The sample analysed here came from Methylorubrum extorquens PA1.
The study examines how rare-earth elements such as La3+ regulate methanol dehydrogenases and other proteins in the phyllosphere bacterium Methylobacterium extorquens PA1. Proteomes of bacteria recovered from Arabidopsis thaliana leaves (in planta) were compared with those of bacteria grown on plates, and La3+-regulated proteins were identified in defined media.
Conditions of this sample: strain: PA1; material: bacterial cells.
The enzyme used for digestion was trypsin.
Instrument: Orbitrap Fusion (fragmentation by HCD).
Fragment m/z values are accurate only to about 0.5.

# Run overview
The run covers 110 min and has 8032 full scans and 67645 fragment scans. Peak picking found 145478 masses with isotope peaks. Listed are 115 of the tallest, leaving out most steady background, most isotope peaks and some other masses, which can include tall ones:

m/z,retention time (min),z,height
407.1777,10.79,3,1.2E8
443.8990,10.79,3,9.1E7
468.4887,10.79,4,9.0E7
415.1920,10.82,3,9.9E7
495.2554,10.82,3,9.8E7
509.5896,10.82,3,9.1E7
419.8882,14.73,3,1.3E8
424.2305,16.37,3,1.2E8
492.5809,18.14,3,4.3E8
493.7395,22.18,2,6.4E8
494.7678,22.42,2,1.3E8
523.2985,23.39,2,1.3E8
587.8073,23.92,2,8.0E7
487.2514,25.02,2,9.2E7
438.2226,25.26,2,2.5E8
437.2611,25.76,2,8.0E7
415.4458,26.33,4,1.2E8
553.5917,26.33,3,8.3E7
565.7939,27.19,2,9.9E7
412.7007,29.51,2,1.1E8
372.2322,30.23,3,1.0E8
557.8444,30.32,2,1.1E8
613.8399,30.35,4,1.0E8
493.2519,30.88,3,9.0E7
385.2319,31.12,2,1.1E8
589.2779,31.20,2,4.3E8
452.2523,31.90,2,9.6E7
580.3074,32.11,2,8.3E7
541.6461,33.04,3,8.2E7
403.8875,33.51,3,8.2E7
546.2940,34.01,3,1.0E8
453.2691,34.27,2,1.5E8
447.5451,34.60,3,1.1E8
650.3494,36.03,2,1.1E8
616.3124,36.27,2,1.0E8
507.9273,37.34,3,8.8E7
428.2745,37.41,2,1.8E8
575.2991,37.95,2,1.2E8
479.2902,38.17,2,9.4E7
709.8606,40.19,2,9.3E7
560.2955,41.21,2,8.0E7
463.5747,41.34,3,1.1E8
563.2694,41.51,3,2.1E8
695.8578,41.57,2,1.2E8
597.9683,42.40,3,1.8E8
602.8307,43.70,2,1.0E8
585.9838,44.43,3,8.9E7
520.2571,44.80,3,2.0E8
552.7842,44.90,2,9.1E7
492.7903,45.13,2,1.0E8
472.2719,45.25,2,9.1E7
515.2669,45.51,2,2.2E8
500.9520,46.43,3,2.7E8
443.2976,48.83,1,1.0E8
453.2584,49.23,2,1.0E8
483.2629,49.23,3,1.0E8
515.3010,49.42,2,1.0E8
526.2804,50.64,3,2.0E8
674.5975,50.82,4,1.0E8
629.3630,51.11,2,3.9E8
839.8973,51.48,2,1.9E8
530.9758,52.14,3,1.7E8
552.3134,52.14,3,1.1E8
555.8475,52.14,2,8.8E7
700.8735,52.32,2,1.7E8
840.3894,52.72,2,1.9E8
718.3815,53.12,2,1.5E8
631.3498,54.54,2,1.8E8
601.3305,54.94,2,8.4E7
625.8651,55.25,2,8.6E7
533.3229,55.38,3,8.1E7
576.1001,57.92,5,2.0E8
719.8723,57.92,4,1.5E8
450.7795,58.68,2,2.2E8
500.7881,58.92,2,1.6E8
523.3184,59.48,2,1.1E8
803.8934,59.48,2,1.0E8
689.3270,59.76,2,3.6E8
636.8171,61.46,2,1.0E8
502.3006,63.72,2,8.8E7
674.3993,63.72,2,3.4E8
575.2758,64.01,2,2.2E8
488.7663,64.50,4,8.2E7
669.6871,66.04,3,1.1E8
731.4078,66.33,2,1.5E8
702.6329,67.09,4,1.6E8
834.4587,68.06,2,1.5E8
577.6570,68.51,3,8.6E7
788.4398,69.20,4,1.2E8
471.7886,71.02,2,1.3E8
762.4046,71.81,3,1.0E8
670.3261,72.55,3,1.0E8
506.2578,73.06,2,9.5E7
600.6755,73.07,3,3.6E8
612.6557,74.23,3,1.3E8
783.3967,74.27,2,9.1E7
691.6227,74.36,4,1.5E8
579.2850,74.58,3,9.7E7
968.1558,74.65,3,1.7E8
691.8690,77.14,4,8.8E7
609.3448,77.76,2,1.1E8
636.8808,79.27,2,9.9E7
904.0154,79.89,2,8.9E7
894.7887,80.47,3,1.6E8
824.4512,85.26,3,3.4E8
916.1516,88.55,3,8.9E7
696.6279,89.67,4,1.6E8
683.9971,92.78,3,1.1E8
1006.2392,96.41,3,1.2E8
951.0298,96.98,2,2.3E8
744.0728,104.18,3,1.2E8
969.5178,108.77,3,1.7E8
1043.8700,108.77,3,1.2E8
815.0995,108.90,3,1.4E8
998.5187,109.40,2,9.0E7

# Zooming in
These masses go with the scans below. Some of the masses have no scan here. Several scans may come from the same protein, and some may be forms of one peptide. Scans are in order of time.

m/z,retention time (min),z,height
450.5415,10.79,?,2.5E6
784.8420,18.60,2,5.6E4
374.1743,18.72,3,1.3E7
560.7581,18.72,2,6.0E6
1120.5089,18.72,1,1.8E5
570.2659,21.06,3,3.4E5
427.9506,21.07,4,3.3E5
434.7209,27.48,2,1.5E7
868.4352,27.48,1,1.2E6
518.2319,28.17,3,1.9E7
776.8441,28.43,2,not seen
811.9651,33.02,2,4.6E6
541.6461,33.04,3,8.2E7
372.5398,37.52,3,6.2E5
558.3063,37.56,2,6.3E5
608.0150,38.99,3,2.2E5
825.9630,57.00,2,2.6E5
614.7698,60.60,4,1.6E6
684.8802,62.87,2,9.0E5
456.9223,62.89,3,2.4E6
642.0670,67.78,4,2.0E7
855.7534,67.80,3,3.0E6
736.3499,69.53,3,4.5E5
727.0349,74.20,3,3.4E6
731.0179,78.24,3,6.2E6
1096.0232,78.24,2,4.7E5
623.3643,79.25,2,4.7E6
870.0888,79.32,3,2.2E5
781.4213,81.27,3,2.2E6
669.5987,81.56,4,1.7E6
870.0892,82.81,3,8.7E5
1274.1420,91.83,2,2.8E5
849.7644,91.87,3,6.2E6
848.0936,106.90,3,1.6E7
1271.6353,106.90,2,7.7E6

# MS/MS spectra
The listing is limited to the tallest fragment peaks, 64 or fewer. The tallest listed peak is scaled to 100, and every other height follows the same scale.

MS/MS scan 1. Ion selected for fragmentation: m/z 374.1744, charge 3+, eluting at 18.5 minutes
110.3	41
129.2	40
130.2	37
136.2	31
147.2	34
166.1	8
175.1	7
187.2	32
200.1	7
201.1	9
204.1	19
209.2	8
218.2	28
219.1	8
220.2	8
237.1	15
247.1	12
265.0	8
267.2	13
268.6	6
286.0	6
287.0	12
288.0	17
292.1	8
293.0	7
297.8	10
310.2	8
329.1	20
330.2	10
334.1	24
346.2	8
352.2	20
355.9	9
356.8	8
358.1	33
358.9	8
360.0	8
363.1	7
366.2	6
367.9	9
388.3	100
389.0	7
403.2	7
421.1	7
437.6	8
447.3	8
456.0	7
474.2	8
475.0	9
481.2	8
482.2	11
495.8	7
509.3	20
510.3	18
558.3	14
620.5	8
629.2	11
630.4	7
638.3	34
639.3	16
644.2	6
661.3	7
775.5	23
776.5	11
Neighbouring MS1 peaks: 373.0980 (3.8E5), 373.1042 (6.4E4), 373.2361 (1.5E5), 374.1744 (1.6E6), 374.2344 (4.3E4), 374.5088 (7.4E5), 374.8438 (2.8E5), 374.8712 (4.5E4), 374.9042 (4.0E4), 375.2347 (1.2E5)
Assignments: 110.3 [immonium H] | 129.2 [y1-H2O] | 136.2 [immonium Y] | 147.2 [y1] | 200.1 [y2-H2O] | 201.1 [y2-NH3] | 218.2 [y2] | 247.1 [b2] | 297.8 [b5-H2O++] | 346.2 [b3 or y3] | 388.3 [y6++ or b6++] | 509.3 [y4] | 638.3 [y5] | 639.3 [y5 isotope] | 775.5 [y6 or b6]
Best hit: MDVHEYQAK - high, 99%
Protein: Succinate--CoA ligase [ADP-forming] subunit beta (mtkA, A0A1S1P402, Methylorubrum extorquens)

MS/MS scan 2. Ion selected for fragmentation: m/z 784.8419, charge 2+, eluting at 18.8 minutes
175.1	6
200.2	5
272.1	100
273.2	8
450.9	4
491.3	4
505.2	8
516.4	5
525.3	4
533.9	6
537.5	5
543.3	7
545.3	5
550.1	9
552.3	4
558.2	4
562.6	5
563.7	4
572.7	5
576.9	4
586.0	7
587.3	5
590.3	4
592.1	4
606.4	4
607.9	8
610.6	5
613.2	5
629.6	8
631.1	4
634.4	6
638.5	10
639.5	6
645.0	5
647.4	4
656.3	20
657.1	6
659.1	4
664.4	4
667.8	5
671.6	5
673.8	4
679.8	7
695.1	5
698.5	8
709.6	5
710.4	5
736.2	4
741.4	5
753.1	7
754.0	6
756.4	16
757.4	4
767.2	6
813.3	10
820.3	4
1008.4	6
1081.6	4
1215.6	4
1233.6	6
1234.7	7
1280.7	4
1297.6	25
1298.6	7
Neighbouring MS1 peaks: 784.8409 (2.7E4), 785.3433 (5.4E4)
Assignments: 175.1 [y1] | 200.2 [a2] | 272.1 [y2] | 505.2 [y9++] | 543.3 [b5-H2O] | 698.5 [b6] | 756.4 [y7] | 757.4 [y7 isotope] | 813.3 [b7] | 1008.4 [y9] | 1297.6 [b12] | 1298.6 [b12 isotope]
Best hit: NIADM[Oxidation]HDPSQGDPR - high, 99%
Protein: Succinate--CoA ligase [ADP-forming] subunit beta (mtkA, A0A1S1P402, Methylorubrum extorquens)

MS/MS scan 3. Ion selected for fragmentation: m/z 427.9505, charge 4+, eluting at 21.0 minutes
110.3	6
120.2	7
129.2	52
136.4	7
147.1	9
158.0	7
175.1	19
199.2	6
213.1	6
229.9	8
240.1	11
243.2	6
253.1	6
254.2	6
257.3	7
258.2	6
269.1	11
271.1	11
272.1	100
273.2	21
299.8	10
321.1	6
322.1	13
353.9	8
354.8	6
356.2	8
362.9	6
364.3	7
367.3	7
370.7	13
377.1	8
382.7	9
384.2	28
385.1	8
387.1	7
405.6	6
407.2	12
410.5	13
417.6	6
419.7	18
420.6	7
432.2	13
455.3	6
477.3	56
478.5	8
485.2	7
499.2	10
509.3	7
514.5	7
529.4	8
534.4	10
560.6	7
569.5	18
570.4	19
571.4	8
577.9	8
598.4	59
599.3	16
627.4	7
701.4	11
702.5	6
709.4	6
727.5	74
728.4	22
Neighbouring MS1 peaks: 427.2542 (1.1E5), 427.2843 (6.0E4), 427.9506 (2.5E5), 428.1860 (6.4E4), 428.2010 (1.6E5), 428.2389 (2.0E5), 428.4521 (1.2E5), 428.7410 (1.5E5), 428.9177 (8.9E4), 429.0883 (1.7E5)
Assignments: 129.2 [a1] | 175.1 [y1] | 243.2 [a2] | 271.1 [b2] | 272.1 [y2] | 356.2 [a3] | 384.2 [b3] | 385.1 [b3 isotope] | 387.1 [y3] | 419.7 [b7++] | 455.3 [b4] | 477.3 [b8++] | 569.5 [b10++] | 570.4 [y10++ or b5] | 701.4 [b6] | 702.5 [b6 isotope]
Best hit: RNIADMHDPSQGDPR - high, 99%
Protein: Succinate--CoA ligase [ADP-forming] subunit beta (mtkA, A0A1S1P402, Methylorubrum extorquens)

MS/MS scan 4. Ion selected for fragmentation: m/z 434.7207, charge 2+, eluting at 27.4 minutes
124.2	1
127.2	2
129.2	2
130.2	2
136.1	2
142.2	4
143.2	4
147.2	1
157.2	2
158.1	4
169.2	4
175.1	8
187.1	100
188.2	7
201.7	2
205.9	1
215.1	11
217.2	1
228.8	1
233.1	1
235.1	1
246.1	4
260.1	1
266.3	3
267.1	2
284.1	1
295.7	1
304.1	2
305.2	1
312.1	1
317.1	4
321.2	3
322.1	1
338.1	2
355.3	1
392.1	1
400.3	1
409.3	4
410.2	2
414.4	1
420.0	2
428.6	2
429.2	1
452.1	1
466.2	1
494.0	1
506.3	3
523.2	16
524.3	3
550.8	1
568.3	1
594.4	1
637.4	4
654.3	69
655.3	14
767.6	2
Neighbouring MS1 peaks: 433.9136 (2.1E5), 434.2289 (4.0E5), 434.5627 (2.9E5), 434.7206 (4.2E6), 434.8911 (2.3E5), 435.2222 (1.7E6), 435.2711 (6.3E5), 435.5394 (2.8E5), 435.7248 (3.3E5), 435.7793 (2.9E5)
Assignments: 136.1 [immonium Y] | 157.2 [y1-H2O] | 158.1 [y1-NH3] | 175.1 [y1] | 187.1 [a2] | 215.1 [b2] | 321.2 [y2-NH3] | 338.1 [y2] | 409.3 [y3] | 506.3 [y4-NH3] | 523.2 [y4] | 524.3 [y4 isotope] | 654.3 [y5] | 655.3 [y5 isotope]
Best hit: TIMNAYR - high, 99%
Protein: Succinate--CoA ligase [ADP-forming] subunit beta (mtkA, A0A1S1P402, Methylorubrum extorquens)

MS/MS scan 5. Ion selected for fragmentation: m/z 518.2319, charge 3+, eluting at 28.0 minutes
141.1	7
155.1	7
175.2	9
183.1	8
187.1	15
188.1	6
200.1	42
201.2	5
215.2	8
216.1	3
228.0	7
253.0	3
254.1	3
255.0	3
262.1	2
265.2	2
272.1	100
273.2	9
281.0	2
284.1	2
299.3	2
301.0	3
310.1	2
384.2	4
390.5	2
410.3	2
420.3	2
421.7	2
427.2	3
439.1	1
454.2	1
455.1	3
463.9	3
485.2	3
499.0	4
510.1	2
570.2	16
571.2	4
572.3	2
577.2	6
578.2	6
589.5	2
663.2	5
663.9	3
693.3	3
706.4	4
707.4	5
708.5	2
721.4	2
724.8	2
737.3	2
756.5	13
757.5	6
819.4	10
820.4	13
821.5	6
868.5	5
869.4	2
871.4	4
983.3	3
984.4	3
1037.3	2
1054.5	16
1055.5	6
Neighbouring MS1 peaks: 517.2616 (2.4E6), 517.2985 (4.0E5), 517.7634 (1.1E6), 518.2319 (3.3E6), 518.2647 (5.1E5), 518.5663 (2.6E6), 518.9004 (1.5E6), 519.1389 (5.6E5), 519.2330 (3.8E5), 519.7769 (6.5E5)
Against scan 2, this peptide measures about 16.00 Da lighter. Recurring here: that scan's y1, y2 and y7.
Assignments: 175.2 [y1] | 200.1 [a2] | 228.0 [b2] | 272.1 [y2] | 570.2 [y10++] | 663.2 [y12++] | 756.5 [y7] | 757.5 [y7 isotope] | 871.4 [y8]
Best hit: NIADMHDPSQGDPR - high, 99%
Protein: Succinate--CoA ligase [ADP-forming] subunit beta (mtkA, A0A1S1P402, Methylorubrum extorquens)

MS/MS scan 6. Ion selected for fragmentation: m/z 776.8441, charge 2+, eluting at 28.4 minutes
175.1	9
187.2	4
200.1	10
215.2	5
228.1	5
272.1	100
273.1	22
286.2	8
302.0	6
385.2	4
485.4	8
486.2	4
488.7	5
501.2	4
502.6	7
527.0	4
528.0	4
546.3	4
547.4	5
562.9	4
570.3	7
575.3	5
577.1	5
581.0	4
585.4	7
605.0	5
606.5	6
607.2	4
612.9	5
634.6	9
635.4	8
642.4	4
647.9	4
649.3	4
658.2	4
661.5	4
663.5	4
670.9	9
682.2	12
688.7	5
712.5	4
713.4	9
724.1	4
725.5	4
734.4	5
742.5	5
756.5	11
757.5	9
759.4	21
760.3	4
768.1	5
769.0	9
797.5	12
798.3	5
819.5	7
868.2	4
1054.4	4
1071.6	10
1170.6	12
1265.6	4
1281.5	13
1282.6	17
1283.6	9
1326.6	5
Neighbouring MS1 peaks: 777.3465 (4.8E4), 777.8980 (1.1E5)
Same neutral mass as scan 5, at another charge and at about the same time. The peaks in common include scan 5's b2, y1, y2, y7 and y10++.
Assignments: 175.1 [y1] | 200.1 [a2] | 228.1 [b2] | 272.1 [y2] | 570.3 [y10++] | 682.2 [b6] | 756.5 [y7] | 797.5 [b7] | 798.3 [b7 isotope] | 1281.5 [b12]
Best hit: NIADMHDPSQGDPR - fairly high, 90%
Protein: Succinate--CoA ligase [ADP-forming] subunit beta (mtkA, A0A1S1P402, Methylorubrum extorquens)

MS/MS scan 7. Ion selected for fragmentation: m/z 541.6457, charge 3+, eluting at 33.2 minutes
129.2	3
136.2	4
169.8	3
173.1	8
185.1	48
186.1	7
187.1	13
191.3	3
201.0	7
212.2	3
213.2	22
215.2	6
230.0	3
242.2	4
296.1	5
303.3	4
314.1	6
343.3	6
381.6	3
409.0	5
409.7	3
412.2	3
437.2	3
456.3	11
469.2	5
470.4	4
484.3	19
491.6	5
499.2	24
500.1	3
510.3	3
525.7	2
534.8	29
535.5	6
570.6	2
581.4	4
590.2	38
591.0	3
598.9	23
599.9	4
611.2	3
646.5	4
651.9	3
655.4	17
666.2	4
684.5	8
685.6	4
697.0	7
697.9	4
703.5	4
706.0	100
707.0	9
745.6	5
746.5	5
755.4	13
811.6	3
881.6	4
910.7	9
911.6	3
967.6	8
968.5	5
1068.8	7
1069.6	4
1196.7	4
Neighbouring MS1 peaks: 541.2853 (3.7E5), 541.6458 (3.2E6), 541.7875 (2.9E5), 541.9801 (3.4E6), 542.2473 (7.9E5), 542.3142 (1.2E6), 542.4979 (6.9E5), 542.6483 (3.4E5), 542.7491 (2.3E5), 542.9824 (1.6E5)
Assignments: 185.1 [a2] | 213.2 [b2] | 296.1 [b3-H2O] | 303.3 [y2] | 484.3 [y9++] | 499.2 [y4] | 500.1 [y4 isotope] | 534.8 [y10++] | 590.2 [y11-H2O++] | 598.9 [y11++] | 655.4 [y12++] | 684.5 [y6] | 685.6 [y6 isotope] | 706.0 [y13++] | 755.4 [y14++] | 910.7 [y8] | 911.6 [y8 isotope] | 967.6 [y9] | 968.5 [y9 isotope] | 1068.8 [y10] | 1069.6 [y10 isotope] | 1196.7 [y11]
Best hit: LVTLQTGPEGKPVQR - high, 99%
Protein: Succinate--CoA ligase [ADP-forming] subunit beta (mtkA, A0A1S1P402, Methylorubrum extorquens)

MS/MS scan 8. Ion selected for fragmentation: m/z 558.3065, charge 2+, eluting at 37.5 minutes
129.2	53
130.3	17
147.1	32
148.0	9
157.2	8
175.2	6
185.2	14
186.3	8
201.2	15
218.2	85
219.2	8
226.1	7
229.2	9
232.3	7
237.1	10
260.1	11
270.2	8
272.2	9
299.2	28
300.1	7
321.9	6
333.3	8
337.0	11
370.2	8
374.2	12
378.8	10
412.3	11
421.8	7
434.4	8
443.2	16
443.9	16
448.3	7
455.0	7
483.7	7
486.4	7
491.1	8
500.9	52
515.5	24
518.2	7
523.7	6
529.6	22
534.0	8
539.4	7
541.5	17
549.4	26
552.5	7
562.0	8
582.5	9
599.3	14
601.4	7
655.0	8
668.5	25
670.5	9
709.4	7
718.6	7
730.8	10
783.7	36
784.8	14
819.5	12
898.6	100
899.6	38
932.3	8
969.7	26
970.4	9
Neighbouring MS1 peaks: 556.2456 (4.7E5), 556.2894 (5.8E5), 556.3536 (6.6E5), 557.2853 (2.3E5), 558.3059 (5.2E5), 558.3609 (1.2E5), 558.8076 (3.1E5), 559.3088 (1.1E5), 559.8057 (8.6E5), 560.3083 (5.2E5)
Assignments: 129.2 [y1-H2O] | 147.1 [y1] | 201.2 [y2-NH3] | 218.2 [y2] | 333.3 [y3] | 370.2 [b3-NH3] | 486.4 [b4] | 500.9 [y9++] | 549.4 [precursor-H2O++] | 599.3 [b5] | 670.5 [b6] | 783.7 [b7] | 784.8 [b7 isotope] | 898.6 [b8] | 899.6 [b8 isotope] | 969.7 [b9]
Best hit: DDRVLALDAK - high, 99%
Protein: Succinate--CoA ligase [ADP-forming] subunit beta (mtkA, A0A1S1P402, Methylorubrum extorquens)

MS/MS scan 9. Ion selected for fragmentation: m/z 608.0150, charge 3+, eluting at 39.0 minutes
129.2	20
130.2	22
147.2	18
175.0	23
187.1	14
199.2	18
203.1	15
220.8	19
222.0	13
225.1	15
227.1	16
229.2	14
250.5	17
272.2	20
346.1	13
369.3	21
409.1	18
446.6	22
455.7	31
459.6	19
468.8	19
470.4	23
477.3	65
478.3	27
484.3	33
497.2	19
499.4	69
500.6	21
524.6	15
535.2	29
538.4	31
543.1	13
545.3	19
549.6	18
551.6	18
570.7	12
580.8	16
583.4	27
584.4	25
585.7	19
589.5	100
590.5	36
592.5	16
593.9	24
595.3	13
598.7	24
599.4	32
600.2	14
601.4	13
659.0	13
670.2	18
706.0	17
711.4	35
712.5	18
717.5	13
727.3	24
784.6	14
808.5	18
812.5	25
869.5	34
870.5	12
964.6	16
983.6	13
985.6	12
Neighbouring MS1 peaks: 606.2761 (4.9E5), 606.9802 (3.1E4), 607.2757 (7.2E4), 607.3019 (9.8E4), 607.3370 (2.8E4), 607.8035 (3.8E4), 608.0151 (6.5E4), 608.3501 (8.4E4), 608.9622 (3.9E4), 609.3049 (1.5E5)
Assignments: 129.2 [a1] | 175.0 [y1] | 369.3 [b3] | 470.4 [b4] | 477.3 [y8++] | 484.3 [b9++] | 499.4 [y4] | 500.6 [y4 isotope] | 583.4 [b5] | 670.2 [y5] | 711.4 [b6 or b13++] | 727.3 [y6 or y13++] | 812.5 [b7] | 869.5 [b8] | 870.5 [b8 isotope]
Best hit: RLVTLQTGPEGK[Carbamyl]PVQR - fairly high, 90%
Protein: Succinate--CoA ligase [ADP-forming] subunit beta (mtkA, A0A1S1P402, Methylorubrum extorquens)

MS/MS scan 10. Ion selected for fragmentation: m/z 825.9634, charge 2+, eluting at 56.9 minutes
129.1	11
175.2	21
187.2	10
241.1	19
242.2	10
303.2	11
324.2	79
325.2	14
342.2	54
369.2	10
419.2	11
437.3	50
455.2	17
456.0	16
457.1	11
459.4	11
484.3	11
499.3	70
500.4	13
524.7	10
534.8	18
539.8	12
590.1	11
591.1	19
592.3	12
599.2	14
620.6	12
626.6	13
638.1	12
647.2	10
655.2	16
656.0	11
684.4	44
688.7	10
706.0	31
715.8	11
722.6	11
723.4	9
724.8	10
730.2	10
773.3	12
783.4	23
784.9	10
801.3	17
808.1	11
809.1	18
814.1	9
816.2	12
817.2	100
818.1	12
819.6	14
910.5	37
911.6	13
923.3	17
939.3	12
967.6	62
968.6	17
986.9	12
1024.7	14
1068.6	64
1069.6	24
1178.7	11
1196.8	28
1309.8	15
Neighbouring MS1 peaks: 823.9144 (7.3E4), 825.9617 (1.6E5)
Relative to scan 7, this peptide measures about 28.00 Da heavier. Shared peaks include scan 7's y2, y4, y8, y9, y9++, y10, y10++ and y13++. Shifted by that mass: that scan's b2 to 241.1.
Assignments: 175.2 [y1] | 241.1 [b2] | 303.2 [y2] | 324.2 [b3-H2O] | 342.2 [b3] | 437.3 [b4-H2O] | 455.2 [b4] | 484.3 [y9++] | 499.3 [y4] | 500.4 [y4 isotope] | 534.8 [y10++] | 684.4 [y6 or b6] | 706.0 [y13++] | 817.2 [precursor-H2O++] | 910.5 [y8] | 911.6 [y8 isotope] | 967.6 [y9] | 968.6 [y9 isotope] | 1024.7 [b10] | 1068.6 [y10] | 1069.6 [y10 isotope] | 1178.7 [y11-H2O] | 1309.8 [y12]
Best hit: [Formyl]-LVTLQTGPEGKPVQR - fairly high, 85%; or another sequence or form - very low, 15%
Protein: Succinate--CoA ligase [ADP-forming] subunit beta (mtkA, A0A1S1P402, Methylorubrum extorquens)

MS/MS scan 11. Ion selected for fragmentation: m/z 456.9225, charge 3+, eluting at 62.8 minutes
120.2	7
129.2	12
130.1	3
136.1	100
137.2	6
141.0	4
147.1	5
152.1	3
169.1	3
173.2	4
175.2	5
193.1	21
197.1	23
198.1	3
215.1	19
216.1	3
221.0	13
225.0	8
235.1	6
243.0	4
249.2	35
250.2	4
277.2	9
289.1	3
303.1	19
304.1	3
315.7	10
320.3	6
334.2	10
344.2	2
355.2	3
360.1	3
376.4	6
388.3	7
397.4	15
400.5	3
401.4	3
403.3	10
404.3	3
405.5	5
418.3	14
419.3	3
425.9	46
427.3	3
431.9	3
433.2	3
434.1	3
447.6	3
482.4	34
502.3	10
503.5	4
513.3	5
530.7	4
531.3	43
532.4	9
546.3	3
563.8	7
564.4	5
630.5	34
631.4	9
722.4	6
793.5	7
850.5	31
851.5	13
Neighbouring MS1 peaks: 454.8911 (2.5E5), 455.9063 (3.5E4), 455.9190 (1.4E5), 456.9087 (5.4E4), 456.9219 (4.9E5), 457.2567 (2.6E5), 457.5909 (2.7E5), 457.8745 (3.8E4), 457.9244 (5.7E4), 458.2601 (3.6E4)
Assignments: 129.2 [y1-H2O] | 136.1 [immonium Y] | 147.1 [y1] | 215.1 [a2] | 303.1 [y2] | 315.7 [y5++] | 397.4 [y6++] | 418.3 [y3] | 419.3 [y3 isotope] | 425.9 [y7++] | 482.4 [y8++] | 502.3 [b4-NH3] | 503.5 [b4-NH3 isotope] | 531.3 [y4] | 532.4 [y4 isotope] | 630.5 [y5] | 631.4 [y5 isotope] | 793.5 [y6] | 850.5 [y7] | 851.5 [y7 isotope]
Best hit: ELYLGYVLDRK - high, 99%
Protein: Succinate--CoA ligase [ADP-forming] subunit beta (mtkA, A0A1S1P402, Methylorubrum extorquens)

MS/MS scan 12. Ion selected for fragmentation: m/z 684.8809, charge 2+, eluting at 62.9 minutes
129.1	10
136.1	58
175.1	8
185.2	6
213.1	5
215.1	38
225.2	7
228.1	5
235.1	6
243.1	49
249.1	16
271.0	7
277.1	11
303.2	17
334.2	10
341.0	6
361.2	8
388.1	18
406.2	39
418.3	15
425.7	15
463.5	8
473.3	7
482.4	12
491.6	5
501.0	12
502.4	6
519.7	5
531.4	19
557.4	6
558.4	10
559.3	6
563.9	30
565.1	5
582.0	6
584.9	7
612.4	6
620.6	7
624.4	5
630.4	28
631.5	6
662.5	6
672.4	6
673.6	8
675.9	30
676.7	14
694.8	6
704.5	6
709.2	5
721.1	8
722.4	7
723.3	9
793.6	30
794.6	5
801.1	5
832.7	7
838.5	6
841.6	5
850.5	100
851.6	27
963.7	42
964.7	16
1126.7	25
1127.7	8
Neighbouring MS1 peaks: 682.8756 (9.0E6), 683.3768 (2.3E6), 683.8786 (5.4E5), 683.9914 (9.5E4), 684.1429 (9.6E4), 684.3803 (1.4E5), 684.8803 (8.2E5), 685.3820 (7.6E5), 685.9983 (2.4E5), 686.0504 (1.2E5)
Same neutral mass as scan 11, in a different charge state and at about the same time. The peaks in common include that scan's y2, y3, y4, y5, y6, y7, y7++ and y8++.
Assignments: 129.1 [y1-H2O] | 136.1 [immonium Y] | 215.1 [a2] | 225.2 [b2-H2O] | 243.1 [b2] | 303.2 [y2] | 388.1 [b3-H2O] | 406.2 [b3] | 418.3 [y3] | 425.7 [y7++] | 482.4 [y8++] | 531.4 [y4] | 558.4 [b5-H2O] | 563.9 [y9++] | 612.4 [y5-H2O] | 620.6 [y10++] | 630.4 [y5] | 631.5 [y5 isotope] | 675.9 [precursor-H2O++] | 793.6 [y6] | 794.6 [y6 isotope] | 838.5 [b7] | 850.5 [y7] | 851.6 [y7 isotope] | 963.7 [y8] | 964.7 [y8 isotope] | 1126.7 [y9] | 1127.7 [y9 isotope]
Best hit: ELYLGYVLDRK - high, 99%
Protein: Succinate--CoA ligase [ADP-forming] subunit beta (mtkA, A0A1S1P402, Methylorubrum extorquens)

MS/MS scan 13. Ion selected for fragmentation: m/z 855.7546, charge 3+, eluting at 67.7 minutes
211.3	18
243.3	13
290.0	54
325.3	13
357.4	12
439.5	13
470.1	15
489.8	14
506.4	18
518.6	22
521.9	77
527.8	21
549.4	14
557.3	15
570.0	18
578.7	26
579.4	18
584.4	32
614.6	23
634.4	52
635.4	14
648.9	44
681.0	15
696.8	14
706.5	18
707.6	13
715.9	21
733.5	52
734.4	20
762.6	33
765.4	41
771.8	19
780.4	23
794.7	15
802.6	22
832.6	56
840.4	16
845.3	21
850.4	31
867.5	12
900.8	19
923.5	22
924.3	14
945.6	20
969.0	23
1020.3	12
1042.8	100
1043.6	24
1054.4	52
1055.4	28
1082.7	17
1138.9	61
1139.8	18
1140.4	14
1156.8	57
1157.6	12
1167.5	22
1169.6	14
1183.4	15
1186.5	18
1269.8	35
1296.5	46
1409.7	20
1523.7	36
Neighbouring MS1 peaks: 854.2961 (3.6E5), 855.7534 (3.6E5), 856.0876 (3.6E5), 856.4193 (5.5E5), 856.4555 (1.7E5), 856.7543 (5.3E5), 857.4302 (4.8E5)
Assignments: 290.0 [y2] | 357.4 [b3-H2O] | 521.9 [y9++] | 527.8 [b9++] | 584.4 [b10++] | 634.4 [y5] | 648.9 [b11++] | 733.5 [y6] | 734.4 [y6 isotope] | 762.6 [b13++] | 765.4 [b6] | 832.6 [y7] | 867.5 [b15++] | 923.5 [b8] | 924.3 [b8 isotope] | 945.6 [y8] | 1042.8 [y9] | 1043.6 [y9 isotope] | 1054.4 [b9] | 1055.4 [b9 isotope] | 1138.9 [b20++] | 1156.8 [y10] | 1157.6 [y10 isotope] | 1167.5 [b10] | 1269.8 [y11] | 1296.5 [b11] | 1409.7 [b12] | 1523.7 [b13]
Best hit: AFRDC[Carbamidomethyl]DGTMLEINPLVVTKDDR - high, 99%
Protein: Succinate--CoA ligase [ADP-forming] subunit beta (mtkA, A0A1S1P402, Methylorubrum extorquens)

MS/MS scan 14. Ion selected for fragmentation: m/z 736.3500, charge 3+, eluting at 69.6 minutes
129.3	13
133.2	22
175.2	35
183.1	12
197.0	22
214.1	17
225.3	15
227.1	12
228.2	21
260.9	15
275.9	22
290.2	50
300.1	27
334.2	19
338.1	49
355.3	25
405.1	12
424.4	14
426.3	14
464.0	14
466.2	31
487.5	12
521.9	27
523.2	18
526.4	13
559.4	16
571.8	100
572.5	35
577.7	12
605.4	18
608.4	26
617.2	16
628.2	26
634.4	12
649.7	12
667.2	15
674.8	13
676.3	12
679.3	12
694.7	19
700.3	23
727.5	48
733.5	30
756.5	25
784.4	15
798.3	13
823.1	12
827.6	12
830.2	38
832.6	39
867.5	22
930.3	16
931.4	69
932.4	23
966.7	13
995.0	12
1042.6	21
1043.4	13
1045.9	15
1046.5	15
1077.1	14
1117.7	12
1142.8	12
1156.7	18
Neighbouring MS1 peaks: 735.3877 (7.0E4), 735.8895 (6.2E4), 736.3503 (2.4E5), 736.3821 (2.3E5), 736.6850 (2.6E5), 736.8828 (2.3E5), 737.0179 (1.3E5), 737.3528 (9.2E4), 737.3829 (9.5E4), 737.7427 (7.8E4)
Relative to scan 13, this peptide measures about 358.21 Da lighter. The peaks in common include that scan's y2, y5, y6, y7, y9, y9++ and y10.
Assignments: 175.2 [y1] | 275.9 [b2] | 290.2 [y2] | 405.1 [y3] | 521.9 [y9++] | 526.4 [b9++] | 634.4 [y5] | 700.3 [y12++] | 733.5 [y6] | 756.5 [y13++] | 830.2 [y14++] | 832.6 [y7] | 966.7 [y17++] | 1042.6 [y9] | 1046.5 [y18++] | 1156.7 [y10]
Best hit: DC[Carbamidomethyl]DGTM[Oxidation]LEINPLVVTKDDR - high, 99%
Protein: Succinate--CoA ligase [ADP-forming] subunit beta (mtkA, A0A1S1P402, Methylorubrum extorquens)

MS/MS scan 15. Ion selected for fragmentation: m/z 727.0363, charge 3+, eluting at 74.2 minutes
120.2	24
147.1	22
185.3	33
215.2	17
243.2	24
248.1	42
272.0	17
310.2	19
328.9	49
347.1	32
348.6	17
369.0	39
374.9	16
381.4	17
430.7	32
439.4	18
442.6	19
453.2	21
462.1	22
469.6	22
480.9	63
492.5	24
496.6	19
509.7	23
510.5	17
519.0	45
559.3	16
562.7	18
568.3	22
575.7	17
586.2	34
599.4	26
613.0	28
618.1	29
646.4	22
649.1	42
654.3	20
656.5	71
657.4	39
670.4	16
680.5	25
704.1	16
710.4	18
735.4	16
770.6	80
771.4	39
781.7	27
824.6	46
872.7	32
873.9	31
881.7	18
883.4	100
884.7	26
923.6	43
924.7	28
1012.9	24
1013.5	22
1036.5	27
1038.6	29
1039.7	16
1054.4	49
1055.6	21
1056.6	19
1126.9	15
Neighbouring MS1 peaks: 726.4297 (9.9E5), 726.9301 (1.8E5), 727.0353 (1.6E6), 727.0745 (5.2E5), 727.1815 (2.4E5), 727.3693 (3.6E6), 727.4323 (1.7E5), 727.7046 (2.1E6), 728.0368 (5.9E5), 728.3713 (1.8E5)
Compared with scan 13, the neutral mass is about 386.15 Da lighter. The peaks in common include scan 13's b8 and b11++. Shifted by that mass, divided by the ion's charge: that scan's y5 to 248.1 (y2 here), y8 to 559.3 (y5 here), y9 to 656.5 (y6 here), y9++ to 328.9 (y6++ here), y10 to 770.6 (y7 here).
Assignments: 120.2 [immonium F] | 147.1 [y1] | 248.1 [y2] | 328.9 [y6++] | 347.1 [y3 or a3] | 462.1 [b8++ or a4] | 559.3 [y5] | 649.1 [b11++] | 656.5 [y6] | 657.4 [y6 isotope] | 770.6 [y7] | 771.4 [y7 isotope] | 883.4 [y8] | 923.6 [b8] | 924.7 [b8 isotope] | 1054.4 [b9 or y18++]
Best hit: AFRDC[Carbamidomethyl]DGTMLEINPLVVTK - high, 99%
Protein: Succinate--CoA ligase [ADP-forming] subunit beta (mtkA, A0A1S1P402, Methylorubrum extorquens)

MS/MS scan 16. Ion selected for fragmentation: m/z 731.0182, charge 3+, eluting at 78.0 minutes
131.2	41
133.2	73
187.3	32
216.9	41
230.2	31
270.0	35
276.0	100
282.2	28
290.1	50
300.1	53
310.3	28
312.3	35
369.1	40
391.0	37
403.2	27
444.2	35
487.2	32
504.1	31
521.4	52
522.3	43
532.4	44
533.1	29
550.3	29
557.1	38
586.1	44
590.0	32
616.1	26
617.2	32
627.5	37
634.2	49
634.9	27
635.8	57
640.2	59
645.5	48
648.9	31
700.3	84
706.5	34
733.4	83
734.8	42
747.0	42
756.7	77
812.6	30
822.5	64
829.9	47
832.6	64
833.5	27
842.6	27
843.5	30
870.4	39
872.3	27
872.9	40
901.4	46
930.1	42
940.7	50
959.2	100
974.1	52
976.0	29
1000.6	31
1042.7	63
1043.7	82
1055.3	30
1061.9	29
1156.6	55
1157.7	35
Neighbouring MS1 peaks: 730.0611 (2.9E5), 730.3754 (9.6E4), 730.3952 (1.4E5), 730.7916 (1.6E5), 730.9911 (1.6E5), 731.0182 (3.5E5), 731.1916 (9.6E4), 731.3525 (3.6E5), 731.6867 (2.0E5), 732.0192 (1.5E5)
Compared with scan 14, this peptide measures about 16.00 Da lighter. The peaks in common include scan 14's y2, y5, y6, y7, y9, y10, y12++ and y13++.
Assignments: 276.0 [b2] | 290.1 [y2] | 391.0 [b3] | 533.1 [y4] | 634.2 [y5] | 635.8 [y11++] | 700.3 [y12++] | 733.4 [y6] | 756.7 [y13++] | 829.9 [b15++] | 832.6 [y7] | 833.5 [y7 isotope] | 872.9 [y15++] | 901.4 [y16++] | 1042.7 [y9] | 1156.6 [y10] | 1157.7 [y10 isotope]
Best hit: DC[Carbamidomethyl]DGTMLEINPLVVTKDDR - high, 99%
Protein: Succinate--CoA ligase [ADP-forming] subunit beta (mtkA, A0A1S1P402, Methylorubrum extorquens)

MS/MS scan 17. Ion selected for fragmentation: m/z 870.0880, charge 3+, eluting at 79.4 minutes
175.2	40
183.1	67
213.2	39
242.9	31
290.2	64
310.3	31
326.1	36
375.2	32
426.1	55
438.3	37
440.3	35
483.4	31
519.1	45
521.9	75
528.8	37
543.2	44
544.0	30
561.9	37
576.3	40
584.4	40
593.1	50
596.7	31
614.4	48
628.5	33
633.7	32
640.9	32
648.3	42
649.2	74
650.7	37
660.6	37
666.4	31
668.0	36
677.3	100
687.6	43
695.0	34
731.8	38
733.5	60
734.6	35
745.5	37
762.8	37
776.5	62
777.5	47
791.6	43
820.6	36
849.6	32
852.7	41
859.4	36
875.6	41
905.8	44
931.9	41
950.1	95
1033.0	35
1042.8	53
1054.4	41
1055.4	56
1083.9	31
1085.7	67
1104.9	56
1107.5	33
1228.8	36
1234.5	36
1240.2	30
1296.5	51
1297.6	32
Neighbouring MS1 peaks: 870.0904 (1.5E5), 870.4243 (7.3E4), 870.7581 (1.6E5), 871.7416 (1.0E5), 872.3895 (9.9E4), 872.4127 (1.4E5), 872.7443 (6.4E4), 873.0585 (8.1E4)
Compared with scan 13, the neutral mass is about 43.00 Da heavier. Shared peaks include that scan's b9, b10++, b11, b11++, b13++ and y2. Shifted by that mass: that scan's y5 to 677.3, y6 to 776.5, y7 to 875.6, y9 to 1085.7.
Assignments: 175.2 [y1] | 290.2 [y2] | 375.2 [b3] | 576.3 [y4] | 584.4 [b10++] | 596.7 [y15+++] | 649.2 [b11++] | 677.3 [y5] | 762.8 [b13++] | 776.5 [y6] | 875.6 [y7] | 1054.4 [b9] | 1085.7 [y9] | 1296.5 [b11] | 1297.6 [b11 isotope]
Best hit: AFRDC[Carbamidomethyl]DGTMLEINPLVVTK[Carbamyl]DDR - fairly high, 90%
Protein: Succinate--CoA ligase [ADP-forming] subunit beta (mtkA, A0A1S1P402, Methylorubrum extorquens)

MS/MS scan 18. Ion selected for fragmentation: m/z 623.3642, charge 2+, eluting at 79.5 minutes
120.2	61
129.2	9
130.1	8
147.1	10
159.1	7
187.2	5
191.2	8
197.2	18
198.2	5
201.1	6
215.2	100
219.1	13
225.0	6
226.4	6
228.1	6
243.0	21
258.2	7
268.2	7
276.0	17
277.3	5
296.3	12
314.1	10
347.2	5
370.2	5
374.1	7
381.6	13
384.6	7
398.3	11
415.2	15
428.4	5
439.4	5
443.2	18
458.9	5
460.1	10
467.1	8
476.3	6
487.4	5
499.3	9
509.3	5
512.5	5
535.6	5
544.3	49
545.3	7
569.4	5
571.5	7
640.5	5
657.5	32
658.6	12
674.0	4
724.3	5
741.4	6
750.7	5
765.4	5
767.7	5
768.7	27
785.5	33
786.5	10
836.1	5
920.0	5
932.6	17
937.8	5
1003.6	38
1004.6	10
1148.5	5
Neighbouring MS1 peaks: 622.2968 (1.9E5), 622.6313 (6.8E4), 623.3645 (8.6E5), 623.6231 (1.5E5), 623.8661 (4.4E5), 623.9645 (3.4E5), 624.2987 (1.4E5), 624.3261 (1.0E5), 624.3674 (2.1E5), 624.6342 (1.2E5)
Assignments: 120.2 [immonium F] | 129.2 [y1-H2O] | 147.1 [y1] | 215.2 [a2] | 225.0 [b2-H2O] | 243.0 [b2] | 296.3 [b3-H2O] | 314.1 [b3] | 443.2 [b4-H2O] | 487.4 [y4] | 544.3 [y5] | 545.3 [y5 isotope] | 657.5 [y6] | 658.6 [y6 isotope] | 741.4 [b7-H2O] | 785.5 [y7] | 786.5 [y7 isotope] | 932.6 [y8] | 1003.6 [y9] | 1004.6 [y9 isotope]
Best hit: EIAFQLGLNIK - high, 99%
Protein: Succinate--CoA ligase [ADP-forming] subunit beta (mtkA, A0A1S1P402, Methylorubrum extorquens)

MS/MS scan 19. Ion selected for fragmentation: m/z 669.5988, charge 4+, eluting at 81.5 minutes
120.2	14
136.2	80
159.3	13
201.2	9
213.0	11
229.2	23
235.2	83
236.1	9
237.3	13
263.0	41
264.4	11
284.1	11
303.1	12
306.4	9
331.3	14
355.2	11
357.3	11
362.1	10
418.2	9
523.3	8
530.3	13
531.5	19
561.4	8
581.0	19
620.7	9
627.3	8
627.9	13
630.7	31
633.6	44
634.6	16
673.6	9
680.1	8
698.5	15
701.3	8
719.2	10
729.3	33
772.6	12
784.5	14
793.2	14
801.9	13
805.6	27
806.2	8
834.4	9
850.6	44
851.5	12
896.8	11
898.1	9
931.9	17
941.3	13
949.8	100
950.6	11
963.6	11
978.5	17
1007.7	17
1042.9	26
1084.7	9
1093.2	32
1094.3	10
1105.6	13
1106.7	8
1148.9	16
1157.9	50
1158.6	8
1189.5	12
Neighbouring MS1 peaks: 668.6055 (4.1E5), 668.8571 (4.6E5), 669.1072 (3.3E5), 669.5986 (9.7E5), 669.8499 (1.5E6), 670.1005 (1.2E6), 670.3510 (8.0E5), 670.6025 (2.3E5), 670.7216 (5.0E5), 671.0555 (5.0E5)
Compared with scan 12, this peptide measures about 1306.62 Da heavier. Recurring here: that scan's y2, y3, y4, y5, y7, y8 and y10++.
Assignments: 120.2 [immonium F] | 136.2 [immonium Y] | 235.2 [a2] | 263.0 [b2] | 303.1 [y2] | 418.2 [y3] | 531.5 [y4] | 620.7 [y10++] | 630.7 [y5] | 633.6 [y15+++] | 719.2 [b12++] | 729.3 [y18+++] | 850.6 [y7] | 851.5 [y7 isotope] | 949.8 [y15++] | 963.6 [y8] | 1042.9 [y17++] | 1093.2 [y18++] | 1157.9 [y19++]
Best hit: VYVETADPFERELYLGYVLDRK - high, 99%
Protein: Succinate--CoA ligase [ADP-forming] subunit beta (mtkA, A0A1S1P402, Methylorubrum extorquens)

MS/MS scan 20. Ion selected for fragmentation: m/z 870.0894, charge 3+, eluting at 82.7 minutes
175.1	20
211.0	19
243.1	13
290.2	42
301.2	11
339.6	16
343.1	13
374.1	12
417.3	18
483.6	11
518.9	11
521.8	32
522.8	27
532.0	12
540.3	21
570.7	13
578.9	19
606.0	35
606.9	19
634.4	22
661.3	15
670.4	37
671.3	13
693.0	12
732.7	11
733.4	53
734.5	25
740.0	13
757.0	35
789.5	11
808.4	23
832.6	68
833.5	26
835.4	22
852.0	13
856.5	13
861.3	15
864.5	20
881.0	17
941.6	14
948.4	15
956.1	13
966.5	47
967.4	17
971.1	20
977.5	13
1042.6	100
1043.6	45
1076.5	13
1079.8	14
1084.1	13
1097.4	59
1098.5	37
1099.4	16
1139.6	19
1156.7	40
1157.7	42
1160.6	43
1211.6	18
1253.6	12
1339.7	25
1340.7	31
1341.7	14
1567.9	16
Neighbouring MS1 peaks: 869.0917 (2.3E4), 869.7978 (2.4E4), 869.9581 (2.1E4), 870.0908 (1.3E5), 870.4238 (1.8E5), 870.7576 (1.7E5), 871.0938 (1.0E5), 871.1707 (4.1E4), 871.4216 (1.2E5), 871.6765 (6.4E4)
Against scan 13, this peptide measures about 43.00 Da heavier. Recurring here: scan 13's y2, y5, y6, y9, y9++ and y10. Shifted by that mass, divided by the ion's charge: that scan's b6 to 808.4, b8 to 966.5, b9 to 1097.4, b10++ to 606.0, b11 to 1339.7.
Assignments: 175.1 [y1] | 290.2 [y2] | 521.8 [y9++] | 578.9 [y10++] | 606.0 [b10++] | 634.4 [y5] | 661.3 [b11-H2O++] | 670.4 [b11++] | 693.0 [y18+++] | 733.4 [y6] | 734.5 [y6 isotope] | 808.4 [b6] | 832.6 [b14++ or y7] | 864.5 [precursor-H2O+++] | 948.4 [b8-H2O] | 966.5 [b8] | 967.4 [b8 isotope] | 1042.6 [y9] | 1043.6 [y9 isotope] | 1097.4 [b9] | 1098.5 [b9 isotope] | 1139.6 [y10-NH3] | 1156.7 [y10] | 1339.7 [b11]
Best hit: [Carbamyl]-AFRDC[Carbamidomethyl]DGTMLEINPLVVTKDDR - medium, 80%; or another sequence or form - very low, 20%
Protein: Succinate--CoA ligase [ADP-forming] subunit beta (mtkA, A0A1S1P402, Methylorubrum extorquens), if the peptide is right

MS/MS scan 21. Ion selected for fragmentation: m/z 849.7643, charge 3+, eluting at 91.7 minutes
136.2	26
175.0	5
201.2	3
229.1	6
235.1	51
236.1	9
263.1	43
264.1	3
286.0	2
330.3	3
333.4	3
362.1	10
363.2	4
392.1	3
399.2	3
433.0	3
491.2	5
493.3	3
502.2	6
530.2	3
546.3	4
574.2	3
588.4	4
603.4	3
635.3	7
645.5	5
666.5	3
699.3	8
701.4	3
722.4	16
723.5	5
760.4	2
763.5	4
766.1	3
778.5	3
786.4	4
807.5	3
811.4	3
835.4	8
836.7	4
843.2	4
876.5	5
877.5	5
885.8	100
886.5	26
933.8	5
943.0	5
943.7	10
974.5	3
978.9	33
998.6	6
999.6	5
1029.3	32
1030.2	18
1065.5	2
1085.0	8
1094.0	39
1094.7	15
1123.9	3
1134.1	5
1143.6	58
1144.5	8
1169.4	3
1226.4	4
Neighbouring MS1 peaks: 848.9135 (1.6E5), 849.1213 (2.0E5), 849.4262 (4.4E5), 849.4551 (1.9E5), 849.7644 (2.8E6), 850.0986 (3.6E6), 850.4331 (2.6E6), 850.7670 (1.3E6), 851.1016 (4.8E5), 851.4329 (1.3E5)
Relative to scan 19, the neutral mass is about 128.10 Da lighter. The peaks in common include scan 19's b2. Shifted by that mass, divided by the ion's charge: that scan's y2 to 175.0 (y1 here), y5 to 502.2 (y4 here), y7 to 722.4 (y6 here), y8 to 835.4 (y7 here), y15++ to 885.8 (y14++ here).
Assignments: 136.2 [immonium Y] | 175.0 [y1] | 235.1 [a2] | 263.1 [b2] | 333.4 [y5++] | 362.1 [b3] | 491.2 [b4] | 502.2 [y4] | 574.2 [b5-H2O] | 699.3 [y11++] | 722.4 [y6] | 723.5 [y6 isotope] | 763.5 [y12++] | 778.5 [b7] | 835.4 [y7] | 885.8 [y14++] | 943.0 [y15++] | 978.9 [y16++] | 998.6 [y8] | 1029.3 [y17++] | 1085.0 [y18-NH3++ or y18-H2O++] | 1094.0 [y18++] | 1094.7 [y9-NH3]
Best hit: VYVETADPFERELYLGYVLDR - high, 99%
Protein: Succinate--CoA ligase [ADP-forming] subunit beta (mtkA, A0A1S1P402, Methylorubrum extorquens)

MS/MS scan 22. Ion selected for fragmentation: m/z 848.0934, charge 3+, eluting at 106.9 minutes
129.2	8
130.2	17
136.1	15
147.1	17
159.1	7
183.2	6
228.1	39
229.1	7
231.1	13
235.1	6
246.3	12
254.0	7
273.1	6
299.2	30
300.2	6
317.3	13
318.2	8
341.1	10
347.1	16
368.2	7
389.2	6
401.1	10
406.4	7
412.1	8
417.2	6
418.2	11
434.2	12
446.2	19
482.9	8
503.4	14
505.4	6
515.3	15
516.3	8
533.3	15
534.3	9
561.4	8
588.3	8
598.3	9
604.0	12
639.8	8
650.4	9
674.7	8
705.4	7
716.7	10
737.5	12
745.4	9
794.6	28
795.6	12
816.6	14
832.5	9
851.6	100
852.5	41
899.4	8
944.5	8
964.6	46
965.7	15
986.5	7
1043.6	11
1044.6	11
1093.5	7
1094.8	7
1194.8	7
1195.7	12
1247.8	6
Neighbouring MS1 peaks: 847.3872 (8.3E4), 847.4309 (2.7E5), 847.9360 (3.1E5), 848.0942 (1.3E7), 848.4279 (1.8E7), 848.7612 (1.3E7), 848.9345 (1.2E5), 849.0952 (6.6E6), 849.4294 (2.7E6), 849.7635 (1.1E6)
Assignments: 130.2 [y1-NH3] | 136.1 [immonium Y] | 147.1 [y1] | 228.1 [b3] | 246.3 [y2] | 299.2 [b4] | 317.3 [y3] | 446.2 [b5] | 482.9 [y9++] | 503.4 [y4] | 505.4 [a6] | 515.3 [b6-H2O] | 533.3 [b6] | 604.0 [b12++] | 639.8 [b13++] | 650.4 [y5] | 737.5 [y6] | 745.4 [b8] | 794.6 [y7] | 795.6 [y7 isotope] | 851.6 [y8] | 852.5 [y8 isotope] | 944.5 [b10] | 964.6 [y9] | 965.7 [y9 isotope] | 1043.6 [b11] | 1093.5 [y10] | 1194.8 [y11] | 1247.8 [y12-H2O]
Best hit: GAVAFSPDQAVYAATELGGSFWAVK - high, 99%
Protein: Succinate--CoA ligase [ADP-forming] subunit beta (mtkA, A0A1S1P402, Methylorubrum extorquens)

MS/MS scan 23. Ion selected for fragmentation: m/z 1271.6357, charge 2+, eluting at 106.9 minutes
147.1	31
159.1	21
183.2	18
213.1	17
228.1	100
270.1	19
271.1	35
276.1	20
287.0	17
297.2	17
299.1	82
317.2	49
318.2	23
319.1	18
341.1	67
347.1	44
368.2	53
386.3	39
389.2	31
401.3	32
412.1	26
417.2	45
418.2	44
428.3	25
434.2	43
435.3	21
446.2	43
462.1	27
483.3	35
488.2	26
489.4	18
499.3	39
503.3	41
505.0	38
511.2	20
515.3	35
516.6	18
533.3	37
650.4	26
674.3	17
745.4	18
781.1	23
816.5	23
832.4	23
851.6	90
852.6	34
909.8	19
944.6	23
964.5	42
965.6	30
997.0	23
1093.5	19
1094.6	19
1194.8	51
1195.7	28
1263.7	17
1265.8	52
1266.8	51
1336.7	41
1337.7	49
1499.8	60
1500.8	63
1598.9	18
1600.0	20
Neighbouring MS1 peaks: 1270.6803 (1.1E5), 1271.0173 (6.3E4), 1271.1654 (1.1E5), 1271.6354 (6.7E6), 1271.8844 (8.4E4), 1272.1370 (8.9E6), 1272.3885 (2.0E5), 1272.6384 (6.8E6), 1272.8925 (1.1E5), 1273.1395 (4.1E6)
The same neutral mass as scan 22, at another charge and at about the same time. Shared peaks include that scan's y1, y3, y4, y5, y8, y9, y10 and y11.
Assignments: 147.1 [y1] | 159.1 [immonium W] | 228.1 [b3] | 299.1 [b4] | 317.2 [y3] | 428.3 [b5-H2O] | 446.2 [b5] | 503.3 [y4] | 515.3 [b6-H2O] | 533.3 [b6] | 650.4 [y5] | 745.4 [b8] | 851.6 [y8] | 852.6 [y8 isotope] | 944.6 [b10] | 964.5 [y9] | 965.6 [y9 isotope] | 1093.5 [y10] | 1194.8 [y11] | 1195.7 [y11 isotope] | 1265.8 [y12] | 1266.8 [y12 isotope] | 1336.7 [y13] | 1499.8 [y14] | 1500.8 [y14 isotope] | 1598.9 [y15] | 1600.0 [y15 isotope]
Best hit: GAVAFSPDQAVYAATELGGSFWAVK - high, 99%
Protein: Succinate--CoA ligase [ADP-forming] subunit beta (mtkA, A0A1S1P402, Methylorubrum extorquens)

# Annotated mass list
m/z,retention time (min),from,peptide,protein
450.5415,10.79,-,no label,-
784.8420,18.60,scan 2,NIADM[Oxidation]HDPSQGDPR,mtkA
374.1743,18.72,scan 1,MDVHEYQAK,mtkA
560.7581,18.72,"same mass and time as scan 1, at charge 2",MDVHEYQAK,mtkA
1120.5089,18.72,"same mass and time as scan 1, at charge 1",MDVHEYQAK,mtkA
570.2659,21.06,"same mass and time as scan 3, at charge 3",RNIADMHDPSQGDPR,mtkA
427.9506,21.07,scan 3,RNIADMHDPSQGDPR,mtkA
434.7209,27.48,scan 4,TIMNAYR,mtkA
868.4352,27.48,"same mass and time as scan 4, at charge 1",TIMNAYR,mtkA
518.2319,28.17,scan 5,NIADMHDPSQGDPR,mtkA
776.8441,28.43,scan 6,NIADMHDPSQGDPR,mtkA
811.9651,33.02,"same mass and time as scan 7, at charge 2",LVTLQTGPEGKPVQR,mtkA
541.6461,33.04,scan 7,LVTLQTGPEGKPVQR,mtkA
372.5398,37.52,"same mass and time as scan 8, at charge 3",DDRVLALDAK,mtkA
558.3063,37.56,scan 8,DDRVLALDAK,mtkA
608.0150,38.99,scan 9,RLVTLQTGPEGK[Carbamyl]PVQR,mtkA
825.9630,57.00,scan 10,[Formyl]-LVTLQTGPEGKPVQR,mtkA
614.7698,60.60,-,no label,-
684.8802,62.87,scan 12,ELYLGYVLDRK,mtkA
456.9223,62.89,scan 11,ELYLGYVLDRK,mtkA
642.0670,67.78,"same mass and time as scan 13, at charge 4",AFRDC[Carbamidomethyl]DGTMLEINPLVVTKDDR,mtkA
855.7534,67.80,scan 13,AFRDC[Carbamidomethyl]DGTMLEINPLVVTKDDR,mtkA
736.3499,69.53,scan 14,DC[Carbamidomethyl]DGTM[Oxidation]LEINPLVVTKDDR,mtkA
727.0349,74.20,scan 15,AFRDC[Carbamidomethyl]DGTMLEINPLVVTK,mtkA
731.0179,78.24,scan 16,DC[Carbamidomethyl]DGTMLEINPLVVTKDDR,mtkA
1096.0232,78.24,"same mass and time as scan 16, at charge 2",DC[Carbamidomethyl]DGTMLEINPLVVTKDDR,mtkA
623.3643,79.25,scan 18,EIAFQLGLNIK,mtkA
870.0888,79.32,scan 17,AFRDC[Carbamidomethyl]DGTMLEINPLVVTK[Carbamyl]DDR,mtkA
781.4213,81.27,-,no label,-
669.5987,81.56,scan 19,VYVETADPFERELYLGYVLDRK,mtkA
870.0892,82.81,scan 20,[Carbamyl]-AFRDC[Carbamidomethyl]DGTMLEINPLVVTKDDR (uncertain),"mtkA, if the peptide is right"
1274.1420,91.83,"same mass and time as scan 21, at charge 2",VYVETADPFERELYLGYVLDR,mtkA
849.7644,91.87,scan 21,VYVETADPFERELYLGYVLDR,mtkA
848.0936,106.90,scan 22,GAVAFSPDQAVYAATELGGSFWAVK,mtkA
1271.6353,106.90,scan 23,GAVAFSPDQAVYAATELGGSFWAVK,mtkA

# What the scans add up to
- Scans 1, 2, 3, 4, 5, 6, 7, 8, 9, 10, 11, 12, 13, 14, 15, 16, 17, 18, 19, 21, 22 and 23: 15 peptides of Succinate--CoA ligase [ADP-forming] subunit beta (mtkA, A0A1S1P402, Methylorubrum extorquens). These scans cover residues 1-9, 22-46, 80-117, 162-172, 180-215 and 227-241 of its 390 residues. Scan 20 may belong here too.